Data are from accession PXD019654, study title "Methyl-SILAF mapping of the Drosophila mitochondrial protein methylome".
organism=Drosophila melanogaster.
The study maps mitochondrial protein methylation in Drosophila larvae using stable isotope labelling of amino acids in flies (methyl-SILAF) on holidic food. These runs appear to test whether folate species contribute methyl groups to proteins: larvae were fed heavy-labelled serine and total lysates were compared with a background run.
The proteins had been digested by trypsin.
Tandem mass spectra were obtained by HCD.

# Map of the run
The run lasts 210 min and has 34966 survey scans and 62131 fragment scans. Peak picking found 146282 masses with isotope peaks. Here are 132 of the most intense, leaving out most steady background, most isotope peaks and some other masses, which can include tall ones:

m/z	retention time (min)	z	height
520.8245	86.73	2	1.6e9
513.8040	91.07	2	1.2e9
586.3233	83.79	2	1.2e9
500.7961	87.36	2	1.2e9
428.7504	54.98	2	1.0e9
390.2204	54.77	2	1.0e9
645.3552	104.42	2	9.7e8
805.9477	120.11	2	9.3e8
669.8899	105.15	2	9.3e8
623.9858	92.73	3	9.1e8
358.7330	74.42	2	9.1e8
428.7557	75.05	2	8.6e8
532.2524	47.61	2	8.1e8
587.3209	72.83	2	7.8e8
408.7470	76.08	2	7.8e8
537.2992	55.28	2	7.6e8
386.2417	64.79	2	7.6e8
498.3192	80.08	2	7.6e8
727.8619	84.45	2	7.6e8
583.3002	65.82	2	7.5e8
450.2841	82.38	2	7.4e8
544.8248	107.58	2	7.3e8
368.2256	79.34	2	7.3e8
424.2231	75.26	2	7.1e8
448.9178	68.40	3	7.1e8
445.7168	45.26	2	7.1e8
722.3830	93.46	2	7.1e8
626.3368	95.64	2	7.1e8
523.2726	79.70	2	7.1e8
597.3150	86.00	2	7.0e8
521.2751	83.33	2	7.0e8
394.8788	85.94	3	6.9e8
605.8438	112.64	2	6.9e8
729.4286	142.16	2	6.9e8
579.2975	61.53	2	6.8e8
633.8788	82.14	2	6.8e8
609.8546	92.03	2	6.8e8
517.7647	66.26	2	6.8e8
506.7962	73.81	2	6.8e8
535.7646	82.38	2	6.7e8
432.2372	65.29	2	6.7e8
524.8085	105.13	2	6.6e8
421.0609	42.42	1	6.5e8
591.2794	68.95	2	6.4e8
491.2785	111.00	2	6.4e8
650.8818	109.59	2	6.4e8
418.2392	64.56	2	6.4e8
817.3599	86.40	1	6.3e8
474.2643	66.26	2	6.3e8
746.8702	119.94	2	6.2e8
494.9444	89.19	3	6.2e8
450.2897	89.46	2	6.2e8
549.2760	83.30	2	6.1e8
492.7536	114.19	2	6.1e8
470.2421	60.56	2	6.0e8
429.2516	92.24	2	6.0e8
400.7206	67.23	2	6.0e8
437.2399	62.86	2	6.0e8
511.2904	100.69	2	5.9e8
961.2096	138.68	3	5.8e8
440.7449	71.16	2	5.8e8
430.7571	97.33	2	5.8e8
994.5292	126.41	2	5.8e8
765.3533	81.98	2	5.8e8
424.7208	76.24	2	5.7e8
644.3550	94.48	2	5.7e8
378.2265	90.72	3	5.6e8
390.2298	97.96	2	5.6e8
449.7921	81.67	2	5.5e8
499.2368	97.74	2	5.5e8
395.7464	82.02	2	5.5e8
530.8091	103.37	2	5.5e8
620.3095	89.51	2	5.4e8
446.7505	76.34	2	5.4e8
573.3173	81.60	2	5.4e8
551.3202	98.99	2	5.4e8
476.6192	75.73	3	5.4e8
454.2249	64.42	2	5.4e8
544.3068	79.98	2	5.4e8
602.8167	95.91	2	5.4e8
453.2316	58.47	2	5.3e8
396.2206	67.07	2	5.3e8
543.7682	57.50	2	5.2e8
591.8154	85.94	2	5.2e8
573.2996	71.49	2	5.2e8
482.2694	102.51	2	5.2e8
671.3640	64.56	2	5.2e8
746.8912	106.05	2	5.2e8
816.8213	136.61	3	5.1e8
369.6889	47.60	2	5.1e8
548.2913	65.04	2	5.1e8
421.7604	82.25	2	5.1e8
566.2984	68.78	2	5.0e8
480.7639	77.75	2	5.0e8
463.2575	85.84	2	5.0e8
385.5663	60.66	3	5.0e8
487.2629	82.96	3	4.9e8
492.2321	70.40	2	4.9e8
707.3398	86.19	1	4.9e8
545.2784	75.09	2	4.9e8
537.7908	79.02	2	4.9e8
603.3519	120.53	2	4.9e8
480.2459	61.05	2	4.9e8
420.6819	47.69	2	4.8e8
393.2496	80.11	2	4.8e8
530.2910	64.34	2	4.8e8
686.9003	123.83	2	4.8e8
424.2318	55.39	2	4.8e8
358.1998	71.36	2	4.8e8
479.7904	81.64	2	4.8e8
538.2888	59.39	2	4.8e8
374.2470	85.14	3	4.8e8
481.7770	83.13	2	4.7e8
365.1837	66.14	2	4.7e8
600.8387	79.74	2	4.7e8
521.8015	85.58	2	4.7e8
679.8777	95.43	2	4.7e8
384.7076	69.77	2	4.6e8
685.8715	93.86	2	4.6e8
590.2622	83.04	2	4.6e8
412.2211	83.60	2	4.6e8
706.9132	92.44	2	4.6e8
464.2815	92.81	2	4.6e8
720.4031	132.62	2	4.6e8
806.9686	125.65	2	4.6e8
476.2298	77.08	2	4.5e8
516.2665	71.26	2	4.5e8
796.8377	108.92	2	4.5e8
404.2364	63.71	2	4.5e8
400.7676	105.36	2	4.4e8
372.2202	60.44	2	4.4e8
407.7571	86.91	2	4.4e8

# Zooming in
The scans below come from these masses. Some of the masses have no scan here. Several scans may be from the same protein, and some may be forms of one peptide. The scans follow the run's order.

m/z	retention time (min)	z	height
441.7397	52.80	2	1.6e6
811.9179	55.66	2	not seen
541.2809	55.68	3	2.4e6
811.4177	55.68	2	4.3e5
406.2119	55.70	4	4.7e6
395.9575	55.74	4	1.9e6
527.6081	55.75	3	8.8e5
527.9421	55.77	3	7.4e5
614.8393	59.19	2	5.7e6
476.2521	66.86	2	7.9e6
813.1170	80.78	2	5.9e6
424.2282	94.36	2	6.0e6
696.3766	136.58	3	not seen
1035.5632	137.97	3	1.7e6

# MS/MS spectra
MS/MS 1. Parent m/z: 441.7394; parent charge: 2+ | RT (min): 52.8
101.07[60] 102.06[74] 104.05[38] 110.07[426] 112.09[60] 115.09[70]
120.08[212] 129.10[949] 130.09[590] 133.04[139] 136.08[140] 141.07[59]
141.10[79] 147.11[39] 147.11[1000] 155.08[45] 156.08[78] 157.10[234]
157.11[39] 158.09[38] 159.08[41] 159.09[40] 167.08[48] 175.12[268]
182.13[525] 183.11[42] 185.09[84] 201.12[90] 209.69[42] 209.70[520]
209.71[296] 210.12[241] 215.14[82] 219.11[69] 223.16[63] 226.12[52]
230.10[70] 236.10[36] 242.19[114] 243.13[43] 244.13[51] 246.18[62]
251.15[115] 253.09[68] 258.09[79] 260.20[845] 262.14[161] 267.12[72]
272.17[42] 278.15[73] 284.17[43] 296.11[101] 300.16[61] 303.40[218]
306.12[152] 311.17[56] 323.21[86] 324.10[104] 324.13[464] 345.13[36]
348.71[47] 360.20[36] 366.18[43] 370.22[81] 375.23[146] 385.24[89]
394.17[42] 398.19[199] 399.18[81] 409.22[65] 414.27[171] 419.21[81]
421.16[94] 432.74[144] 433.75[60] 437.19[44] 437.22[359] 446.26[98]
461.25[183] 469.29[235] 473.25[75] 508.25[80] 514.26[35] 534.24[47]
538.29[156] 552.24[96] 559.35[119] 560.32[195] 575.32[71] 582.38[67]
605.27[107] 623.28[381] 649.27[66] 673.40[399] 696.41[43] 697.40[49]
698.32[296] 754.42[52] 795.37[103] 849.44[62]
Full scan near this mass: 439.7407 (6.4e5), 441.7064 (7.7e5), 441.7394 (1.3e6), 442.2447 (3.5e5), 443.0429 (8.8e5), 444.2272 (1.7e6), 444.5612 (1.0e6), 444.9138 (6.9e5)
Top candidate: ADHLADIK 99%
Source protein: NAD-dependent protein deacylase Sirt4 (Sirt4, Q8IRR5)
Peak annotations: 110.07: immonium H; 129.10: y1-H2O; 130.09: y1-NH3; 147.11: y1; 159.08: a2; 219.11: b4^2+; 242.19: y2-H2O; 260.20: y2; 300.16: LAD internal; 306.12: b3-H2O; 324.13: b3; 348.71: y6^2+; 366.18: DHL internal; 375.23: y3; 409.22: a4; 419.21: b4-H2O; 432.74: parent-H2O^2+; 437.22: b4; 446.26: y4; 508.25: b5; 559.35: y5; 605.27: b6-H2O; 623.28: b6; 696.41: y6
Probable second peptide in the scan: SPC[Carbamidomethyl]YIDK (2+), giving 185.09: b2; 262.14: y2; 345.13: b3; 538.29: y4; 698.32: y5; 795.37: y6

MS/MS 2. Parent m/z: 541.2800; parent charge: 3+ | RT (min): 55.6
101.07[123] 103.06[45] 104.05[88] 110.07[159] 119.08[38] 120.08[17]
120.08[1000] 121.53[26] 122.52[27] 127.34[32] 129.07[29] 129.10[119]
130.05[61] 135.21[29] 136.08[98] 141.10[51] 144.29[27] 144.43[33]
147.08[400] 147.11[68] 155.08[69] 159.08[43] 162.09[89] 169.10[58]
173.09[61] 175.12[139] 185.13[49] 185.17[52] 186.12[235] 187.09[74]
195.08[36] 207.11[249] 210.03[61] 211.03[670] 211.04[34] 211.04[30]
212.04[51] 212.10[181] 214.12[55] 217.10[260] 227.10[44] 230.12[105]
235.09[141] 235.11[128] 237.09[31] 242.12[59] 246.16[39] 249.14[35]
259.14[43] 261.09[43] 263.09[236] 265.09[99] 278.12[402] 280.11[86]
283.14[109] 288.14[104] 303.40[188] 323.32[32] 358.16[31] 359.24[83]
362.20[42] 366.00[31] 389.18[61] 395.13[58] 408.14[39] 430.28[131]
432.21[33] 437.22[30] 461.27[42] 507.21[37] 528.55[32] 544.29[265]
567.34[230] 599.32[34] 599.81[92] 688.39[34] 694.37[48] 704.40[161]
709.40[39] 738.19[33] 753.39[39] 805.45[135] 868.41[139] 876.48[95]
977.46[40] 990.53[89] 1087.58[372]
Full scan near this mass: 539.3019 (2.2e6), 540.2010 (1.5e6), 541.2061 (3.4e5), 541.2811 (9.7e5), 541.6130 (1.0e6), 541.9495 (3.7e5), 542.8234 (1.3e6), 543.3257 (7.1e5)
Top candidate: FSATQPNATHHALAR 99%
Source protein: NAD-dependent protein deacylase Sirt4 (Sirt4, Q8IRR5)
Peak annotations: 101.07: immonium Q; 110.07: immonium H; 120.08: immonium F; 155.08: AT-H2O internal; 159.08: SA internal; 173.09: AT internal; 175.12: y1; 185.13: AL internal; 207.11: a2; 212.10: PN internal; 217.10: b2-H2O; 230.12: TQ internal; 235.11: b2; 246.16: y2; 283.14: PNA internal; 288.14: b3-H2O; 359.24: y3; 389.18: b4-H2O; 430.28: y4; 544.29: y10^2+; 567.34: y5; 599.32: y11-H2O^2+; 599.81: y11-NH3^2+; 694.37: y13^2+; 704.40: y6; 805.45: y7; 876.48: y8; 990.53: y9; 1087.58: y10

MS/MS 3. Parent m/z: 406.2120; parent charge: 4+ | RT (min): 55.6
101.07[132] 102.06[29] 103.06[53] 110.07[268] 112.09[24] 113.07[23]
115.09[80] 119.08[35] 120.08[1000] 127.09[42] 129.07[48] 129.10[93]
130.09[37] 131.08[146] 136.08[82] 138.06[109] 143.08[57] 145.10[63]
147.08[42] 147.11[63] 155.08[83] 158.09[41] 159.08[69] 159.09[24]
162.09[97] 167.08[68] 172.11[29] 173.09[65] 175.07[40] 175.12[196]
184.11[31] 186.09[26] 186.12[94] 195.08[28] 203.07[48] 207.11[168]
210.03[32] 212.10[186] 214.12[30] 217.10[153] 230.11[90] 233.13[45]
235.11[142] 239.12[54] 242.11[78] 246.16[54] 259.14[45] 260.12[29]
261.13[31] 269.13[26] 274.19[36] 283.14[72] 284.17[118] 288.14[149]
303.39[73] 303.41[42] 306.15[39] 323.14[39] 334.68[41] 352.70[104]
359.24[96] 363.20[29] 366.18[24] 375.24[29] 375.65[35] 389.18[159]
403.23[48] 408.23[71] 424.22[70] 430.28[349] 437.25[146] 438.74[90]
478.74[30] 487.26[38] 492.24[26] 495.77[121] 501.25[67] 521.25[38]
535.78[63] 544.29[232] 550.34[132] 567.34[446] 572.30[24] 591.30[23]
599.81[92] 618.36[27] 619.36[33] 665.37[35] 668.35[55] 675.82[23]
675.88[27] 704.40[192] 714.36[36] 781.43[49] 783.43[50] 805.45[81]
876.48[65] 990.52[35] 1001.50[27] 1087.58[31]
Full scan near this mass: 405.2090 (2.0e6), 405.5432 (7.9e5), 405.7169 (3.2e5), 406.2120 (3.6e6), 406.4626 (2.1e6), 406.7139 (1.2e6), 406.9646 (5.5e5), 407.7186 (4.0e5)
The same neutral mass as scan 2, in a different charge state and at about the same time. The peaks in common include scan 2's y4, y5, y6, y7, y8, y9, y10 and y10^2+.
Top candidate: FSATQPNATHHALAR 99%
Source protein: NAD-dependent protein deacylase Sirt4 (Sirt4, Q8IRR5)
Peak annotations: 101.07: immonium Q; 110.07: immonium H; 112.09: immonium R-NH3; 120.08: immonium F; 131.08: SA-CO internal; 145.10: AT-CO internal; 155.08: AT-H2O internal; 158.09: y1-NH3; 159.08: SA internal; 173.09: AT internal; 175.12: y1; 184.11: PN-CO internal; 186.09: NA internal; 207.11: a2; 212.10: PN internal; 217.10: b2-H2O; 230.11: TQ internal; 235.11: b2; 239.12: TH internal; 242.11: SAT-H2O internal; 246.16: y2; 260.12: SAT internal; 283.14: PNA internal; 284.17: y5^2+; 288.14: b3-H2O; 306.15: b3; 352.70: y6^2+; 359.24: y3; 363.20: y10^3+; 389.18: b4-H2O; 403.23: y7^2+; 430.28: y4; 438.74: y8^2+; 487.26: y9-NH3^2+; 495.77: y9^2+; 521.25: PNATH internal; 535.78: y10-NH3^2+; 544.29: y10^2+; 567.34: y5; 599.81: y11-NH3^2+; 704.40: y6; 805.45: y7; 876.48: y8; 990.52: y9; 1087.58: y10

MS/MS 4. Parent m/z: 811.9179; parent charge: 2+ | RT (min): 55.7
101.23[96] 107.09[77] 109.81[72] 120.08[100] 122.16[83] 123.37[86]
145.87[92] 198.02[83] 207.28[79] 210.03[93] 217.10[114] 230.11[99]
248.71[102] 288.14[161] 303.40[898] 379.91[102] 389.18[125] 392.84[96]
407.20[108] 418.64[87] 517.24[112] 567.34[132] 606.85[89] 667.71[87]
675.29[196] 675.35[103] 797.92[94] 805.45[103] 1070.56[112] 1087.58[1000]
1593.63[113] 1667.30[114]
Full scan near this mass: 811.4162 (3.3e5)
Top candidate: FSATQPNATHHALAR at M+1 90%
Source protein: NAD-dependent protein deacylase Sirt4 (Sirt4, Q8IRR5)
Peak annotations: 120.08: immonium F; 217.10: b2-H2O; 230.11: TQ internal; 288.14: b3-H2O; 389.18: b4-H2O; 407.20: b4; 517.24: b5-H2O; 567.34: y5; 805.45: y7; 1070.56: y10-NH3; 1087.58: y10

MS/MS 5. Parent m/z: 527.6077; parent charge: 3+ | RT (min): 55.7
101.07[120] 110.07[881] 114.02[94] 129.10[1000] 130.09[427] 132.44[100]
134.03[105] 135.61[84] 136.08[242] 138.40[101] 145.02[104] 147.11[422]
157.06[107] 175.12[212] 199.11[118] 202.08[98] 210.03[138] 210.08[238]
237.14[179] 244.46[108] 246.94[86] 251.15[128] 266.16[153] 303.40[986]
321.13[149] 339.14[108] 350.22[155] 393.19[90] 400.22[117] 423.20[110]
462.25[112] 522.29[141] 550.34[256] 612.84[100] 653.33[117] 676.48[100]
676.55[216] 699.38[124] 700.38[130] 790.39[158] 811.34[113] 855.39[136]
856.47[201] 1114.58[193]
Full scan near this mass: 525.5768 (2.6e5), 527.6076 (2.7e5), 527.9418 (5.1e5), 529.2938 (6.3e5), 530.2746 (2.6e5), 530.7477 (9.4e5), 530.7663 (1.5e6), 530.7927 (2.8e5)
Top candidate: SNHKPVQHMEFVK 98%
Source protein: NAD-dependent protein deacylase Sirt4 (Sirt4, Q8IRR5)
Peak annotations: 101.07: immonium Q; 110.07: immonium H; 129.10: y1-H2O; 130.09: y1-NH3; 147.11: y1; 202.08: b2; 321.13: b3-H2O; 339.14: b3; 522.29: y4; 612.84: y10-H2O^2+; 653.33: y5; 790.39: y6; 1114.58: y9

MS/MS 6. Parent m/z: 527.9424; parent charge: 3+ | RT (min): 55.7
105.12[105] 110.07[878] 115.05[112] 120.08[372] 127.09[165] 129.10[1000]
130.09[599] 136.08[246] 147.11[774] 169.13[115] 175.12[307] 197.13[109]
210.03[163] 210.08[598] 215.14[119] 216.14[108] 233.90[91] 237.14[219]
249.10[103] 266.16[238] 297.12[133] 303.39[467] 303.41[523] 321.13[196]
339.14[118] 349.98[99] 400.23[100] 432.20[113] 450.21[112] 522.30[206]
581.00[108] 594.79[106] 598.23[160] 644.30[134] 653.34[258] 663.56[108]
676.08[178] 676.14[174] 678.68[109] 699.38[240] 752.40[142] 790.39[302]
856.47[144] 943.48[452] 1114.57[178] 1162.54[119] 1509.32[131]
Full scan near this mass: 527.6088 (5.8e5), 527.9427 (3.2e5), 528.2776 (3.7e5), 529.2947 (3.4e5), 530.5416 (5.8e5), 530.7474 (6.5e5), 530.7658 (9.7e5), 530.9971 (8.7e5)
Top candidate: SNHKPVQHMEFVK at M+1 99%
Source protein: NAD-dependent protein deacylase Sirt4 (Sirt4, Q8IRR5)
Peak annotations: 110.07: immonium H; 120.08: immonium F; 129.10: y1-H2O; 130.09: y1-NH3; 147.11: y1; 197.13: y3^2+; 321.13: b3-H2O; 339.14: b3; 450.21: b4-NH3; 522.30: y4; 594.79: b10^2+; 653.34: y5; 790.39: y6; 1114.57: y9

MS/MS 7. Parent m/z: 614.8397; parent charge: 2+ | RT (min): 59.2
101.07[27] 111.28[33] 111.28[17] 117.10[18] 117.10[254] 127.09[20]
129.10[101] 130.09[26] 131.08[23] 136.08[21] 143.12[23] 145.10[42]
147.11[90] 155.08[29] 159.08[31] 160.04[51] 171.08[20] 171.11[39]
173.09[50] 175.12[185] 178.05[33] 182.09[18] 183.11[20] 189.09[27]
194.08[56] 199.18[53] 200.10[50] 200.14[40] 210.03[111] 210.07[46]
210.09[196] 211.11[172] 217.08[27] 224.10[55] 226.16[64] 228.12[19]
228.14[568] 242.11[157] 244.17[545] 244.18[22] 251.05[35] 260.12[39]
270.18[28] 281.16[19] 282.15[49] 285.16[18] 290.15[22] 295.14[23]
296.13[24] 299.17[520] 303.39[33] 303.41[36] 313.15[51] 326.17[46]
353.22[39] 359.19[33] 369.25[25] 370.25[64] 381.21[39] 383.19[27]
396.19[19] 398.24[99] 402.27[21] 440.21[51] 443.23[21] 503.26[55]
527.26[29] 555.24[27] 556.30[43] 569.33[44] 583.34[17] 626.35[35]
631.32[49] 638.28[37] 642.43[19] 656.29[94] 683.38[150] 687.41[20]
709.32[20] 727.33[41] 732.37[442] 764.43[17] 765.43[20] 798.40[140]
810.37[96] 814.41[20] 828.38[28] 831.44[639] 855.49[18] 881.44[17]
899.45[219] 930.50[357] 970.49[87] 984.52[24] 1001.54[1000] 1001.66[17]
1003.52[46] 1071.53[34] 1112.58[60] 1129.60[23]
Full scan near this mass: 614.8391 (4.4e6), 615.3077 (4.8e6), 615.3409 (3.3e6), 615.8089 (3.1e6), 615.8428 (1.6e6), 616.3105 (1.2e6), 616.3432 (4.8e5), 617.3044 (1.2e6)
Top candidate: VQAVVTQNVDR 99%
Source protein: NAD-dependent protein deacylase Sirt4 (Sirt4, Q8IRR5)
Peak annotations: 101.07: immonium Q; 143.12: AV-CO internal; 171.11: AV internal; 175.12: y1; 200.10: QA internal; 200.14: a2; 211.11: b2-NH3; 228.14: b2; 270.18: AVV internal; 281.16: b3-H2O; 282.15: b3-NH3; 290.15: y2; 299.17: b3; 370.25: a4; 381.21: b4-NH3; 398.24: b4; 443.23: VTQN internal; 503.26: y4; 556.30: y10-H2O^2+; 631.32: y5; 732.37: y6; 814.41: y7-NH3; 831.44: y7; 930.50: y8; 984.52: y9-NH3; 1001.54: y9; 1112.58: y10-NH3; 1129.60: y10

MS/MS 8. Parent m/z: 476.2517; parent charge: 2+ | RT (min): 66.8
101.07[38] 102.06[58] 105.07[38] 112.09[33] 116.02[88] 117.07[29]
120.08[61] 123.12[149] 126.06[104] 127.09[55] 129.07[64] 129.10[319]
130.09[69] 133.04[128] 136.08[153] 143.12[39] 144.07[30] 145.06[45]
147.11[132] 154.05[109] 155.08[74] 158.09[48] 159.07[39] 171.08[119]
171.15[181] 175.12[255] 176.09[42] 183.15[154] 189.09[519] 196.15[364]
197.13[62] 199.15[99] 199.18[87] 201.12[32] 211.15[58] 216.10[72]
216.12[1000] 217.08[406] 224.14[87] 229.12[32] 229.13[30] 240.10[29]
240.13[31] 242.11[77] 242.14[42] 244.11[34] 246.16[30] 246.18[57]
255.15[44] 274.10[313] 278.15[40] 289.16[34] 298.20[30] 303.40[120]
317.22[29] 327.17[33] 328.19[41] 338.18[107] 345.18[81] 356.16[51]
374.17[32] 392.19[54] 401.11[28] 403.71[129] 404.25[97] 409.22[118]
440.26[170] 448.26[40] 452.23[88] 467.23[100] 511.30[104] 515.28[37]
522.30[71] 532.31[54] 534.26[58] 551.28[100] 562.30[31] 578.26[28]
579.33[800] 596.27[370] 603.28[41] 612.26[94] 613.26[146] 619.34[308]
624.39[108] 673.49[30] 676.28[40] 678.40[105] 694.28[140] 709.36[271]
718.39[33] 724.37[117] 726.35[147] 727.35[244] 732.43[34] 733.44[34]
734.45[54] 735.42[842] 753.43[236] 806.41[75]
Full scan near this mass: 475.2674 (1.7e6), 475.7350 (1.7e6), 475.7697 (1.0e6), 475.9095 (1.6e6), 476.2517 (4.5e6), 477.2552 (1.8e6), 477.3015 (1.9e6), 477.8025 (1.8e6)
Top candidate: SEGVGLYAR 99%
Source protein: NAD-dependent protein deacylase Sirt4 (Sirt4, Q8IRR5)
Peak annotations: 102.06: immonium E; 112.09: immonium R-NH3; 136.08: immonium Y; 158.09: y1-NH3; 175.12: y1; 189.09: a2; 217.08: b2; 229.13: y2-NH3; 246.16: y2; 274.10: b3; 392.19: y3-NH3; 409.22: y3; 522.30: y4; 562.30: y5-NH3; 579.33: y5; 678.40: y6; 718.39: y7-NH3; 735.42: y7

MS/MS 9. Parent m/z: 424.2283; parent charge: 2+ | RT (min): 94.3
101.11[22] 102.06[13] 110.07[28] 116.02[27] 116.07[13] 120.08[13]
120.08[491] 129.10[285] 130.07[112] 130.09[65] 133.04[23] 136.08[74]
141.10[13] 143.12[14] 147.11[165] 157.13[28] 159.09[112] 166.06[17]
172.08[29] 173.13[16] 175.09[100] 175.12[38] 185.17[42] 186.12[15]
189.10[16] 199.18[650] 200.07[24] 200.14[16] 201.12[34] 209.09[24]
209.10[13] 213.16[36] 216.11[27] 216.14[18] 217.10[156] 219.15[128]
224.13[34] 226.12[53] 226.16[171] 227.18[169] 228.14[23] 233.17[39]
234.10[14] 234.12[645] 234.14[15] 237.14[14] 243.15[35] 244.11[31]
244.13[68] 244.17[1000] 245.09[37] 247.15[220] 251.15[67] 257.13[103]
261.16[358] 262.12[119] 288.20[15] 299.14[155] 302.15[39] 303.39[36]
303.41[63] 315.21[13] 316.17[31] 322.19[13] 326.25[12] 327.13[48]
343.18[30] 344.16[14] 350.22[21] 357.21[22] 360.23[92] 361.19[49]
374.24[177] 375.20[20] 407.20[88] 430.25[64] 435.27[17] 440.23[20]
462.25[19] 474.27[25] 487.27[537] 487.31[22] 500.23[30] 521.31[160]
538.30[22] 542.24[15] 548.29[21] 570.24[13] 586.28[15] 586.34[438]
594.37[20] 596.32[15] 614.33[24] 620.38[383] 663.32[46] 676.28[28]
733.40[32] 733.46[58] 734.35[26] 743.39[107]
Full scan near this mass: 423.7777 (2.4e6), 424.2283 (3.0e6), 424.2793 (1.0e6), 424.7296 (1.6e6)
Top candidate: NFVGWPK 99%
Source protein: NAD-dependent protein deacylase Sirt4 (Sirt4, Q8IRR5)
Peak annotations: 101.11: immonium K; 120.08: immonium F; 129.10: y1-H2O; 130.09: y1-NH3; 147.11: y1; 159.09: immonium W; 219.15: FV-CO internal; 226.16: y2-H2O; 234.12: a2; 244.11: b2-H2O; 244.17: y2; 245.09: b2-NH3; 247.15: FV internal; 262.12: b2; 343.18: b3-H2O; 344.16: b3-NH3; 361.19: b3; 430.25: y3; 440.23: VGWP internal; 487.27: y4; 586.28: b5-H2O; 586.34: y5; 733.40: y6

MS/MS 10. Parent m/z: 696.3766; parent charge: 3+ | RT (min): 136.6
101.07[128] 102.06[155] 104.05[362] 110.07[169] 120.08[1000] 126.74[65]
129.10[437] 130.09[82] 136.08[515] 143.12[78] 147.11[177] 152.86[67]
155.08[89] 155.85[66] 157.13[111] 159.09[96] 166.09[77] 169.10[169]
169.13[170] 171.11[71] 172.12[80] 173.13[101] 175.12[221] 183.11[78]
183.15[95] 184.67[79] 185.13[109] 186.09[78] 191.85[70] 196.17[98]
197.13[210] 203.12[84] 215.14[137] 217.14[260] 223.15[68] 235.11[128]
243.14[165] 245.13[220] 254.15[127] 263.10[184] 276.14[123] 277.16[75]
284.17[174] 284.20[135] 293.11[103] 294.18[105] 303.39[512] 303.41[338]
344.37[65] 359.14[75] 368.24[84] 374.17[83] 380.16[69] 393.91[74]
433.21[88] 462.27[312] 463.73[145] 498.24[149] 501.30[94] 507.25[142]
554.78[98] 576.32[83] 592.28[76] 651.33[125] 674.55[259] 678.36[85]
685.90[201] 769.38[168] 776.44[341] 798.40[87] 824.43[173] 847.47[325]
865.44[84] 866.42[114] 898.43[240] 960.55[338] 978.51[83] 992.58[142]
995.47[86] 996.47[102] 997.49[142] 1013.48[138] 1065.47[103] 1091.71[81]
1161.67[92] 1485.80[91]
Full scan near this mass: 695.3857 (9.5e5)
Top candidate: IDRHEFQSILASLNPAFK at M+1 99%
Source protein: NAD-dependent protein deacylase Sirt4 (Sirt4, Q8IRR5)
Peak annotations: 101.07: immonium Q; 102.06: immonium E; 110.07: immonium H; 120.08: immonium F; 129.10: y1-H2O; 130.09: y1-NH3; 147.11: y1; 183.11: y3^2+; 277.16: y2-NH3; 294.18: y2; 462.27: y4; 463.73: b7^2+; 498.24: b8-H2O^2+; 507.25: b8^2+; 554.78: b9-H2O^2+; 576.32: y5; 651.33: b5; 776.44: y7; 798.40: b6; 847.47: y8; 960.55: y9; 978.51: y17-NH3^2+; 995.47: b8-H2O; 996.47: b8-NH3; 1013.48: b8

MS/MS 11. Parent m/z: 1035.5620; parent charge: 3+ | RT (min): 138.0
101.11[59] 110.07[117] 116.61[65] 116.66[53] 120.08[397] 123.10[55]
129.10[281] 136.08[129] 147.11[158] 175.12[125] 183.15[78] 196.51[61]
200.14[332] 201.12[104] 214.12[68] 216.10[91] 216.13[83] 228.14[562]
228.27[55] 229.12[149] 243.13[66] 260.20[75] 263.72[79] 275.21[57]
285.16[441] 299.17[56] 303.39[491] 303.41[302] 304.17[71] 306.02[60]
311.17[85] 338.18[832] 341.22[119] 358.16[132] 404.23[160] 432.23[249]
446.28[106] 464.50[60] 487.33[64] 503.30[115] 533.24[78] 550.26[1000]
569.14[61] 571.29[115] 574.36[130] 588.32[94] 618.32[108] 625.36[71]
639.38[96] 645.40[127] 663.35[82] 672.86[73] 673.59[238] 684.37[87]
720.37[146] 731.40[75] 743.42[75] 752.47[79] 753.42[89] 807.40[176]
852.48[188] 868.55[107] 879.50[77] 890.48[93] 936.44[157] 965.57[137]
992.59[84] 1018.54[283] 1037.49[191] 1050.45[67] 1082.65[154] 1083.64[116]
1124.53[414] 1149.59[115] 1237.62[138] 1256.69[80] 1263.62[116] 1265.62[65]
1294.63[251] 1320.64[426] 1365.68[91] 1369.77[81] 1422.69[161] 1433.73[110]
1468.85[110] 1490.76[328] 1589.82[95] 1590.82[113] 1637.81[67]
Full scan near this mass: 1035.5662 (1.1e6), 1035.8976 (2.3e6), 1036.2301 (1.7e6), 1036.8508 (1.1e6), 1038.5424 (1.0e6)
Top candidate: LEDFLLSKPNVLVLTGAGISTESGIPDYR 99%
Source protein: NAD-dependent protein deacylase Sirt4 (Sirt4, Q8IRR5)
Peak annotations: 120.08: immonium F; 136.08: immonium Y; 175.12: y1; 243.13: b2; 299.17: GAGI internal; 311.17: PNV internal; 338.18: y2; 358.16: b3; 533.24: y4-NH3; 550.26: y4; 618.32: b5; 663.35: y5; 720.37: y6; 731.40: b6; 807.40: y7; 936.44: y8; 1037.49: y9; 1124.53: y10; 1237.62: y11; 1256.69: b11; 1294.63: y12; 1365.68: y13; 1369.77: b12; 1422.69: y14; 1468.85: b13

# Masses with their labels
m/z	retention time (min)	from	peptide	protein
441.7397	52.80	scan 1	ADHLADIK	Sirt4
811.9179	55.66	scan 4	FSATQPNATHHALAR at M+1	Sirt4
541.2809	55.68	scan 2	FSATQPNATHHALAR	Sirt4
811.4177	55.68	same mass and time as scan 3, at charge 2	FSATQPNATHHALAR	Sirt4
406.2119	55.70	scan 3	FSATQPNATHHALAR	Sirt4
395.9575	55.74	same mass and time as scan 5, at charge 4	SNHKPVQHMEFVK	Sirt4
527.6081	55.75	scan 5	SNHKPVQHMEFVK	Sirt4
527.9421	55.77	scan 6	SNHKPVQHMEFVK at M+1	Sirt4
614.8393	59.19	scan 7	VQAVVTQNVDR	Sirt4
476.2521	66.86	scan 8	SEGVGLYAR	Sirt4
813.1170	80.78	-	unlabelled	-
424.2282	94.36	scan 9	NFVGWPK	Sirt4
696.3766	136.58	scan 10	IDRHEFQSILASLNPAFK at M+1	Sirt4
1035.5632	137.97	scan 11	LEDFLLSKPNVLVLTGAGISTESGIPDYR	Sirt4

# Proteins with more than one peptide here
- Scans 1, 2, 3, 4, 5, 6, 7, 8, 9, 10 and 11: 8 peptides of NAD-dependent protein deacylase Sirt4 (Sirt4, Q8IRR5). These scans cover residues 38-88, 100-121, 128-138, 167-184 and 283-290 of its 312 residues.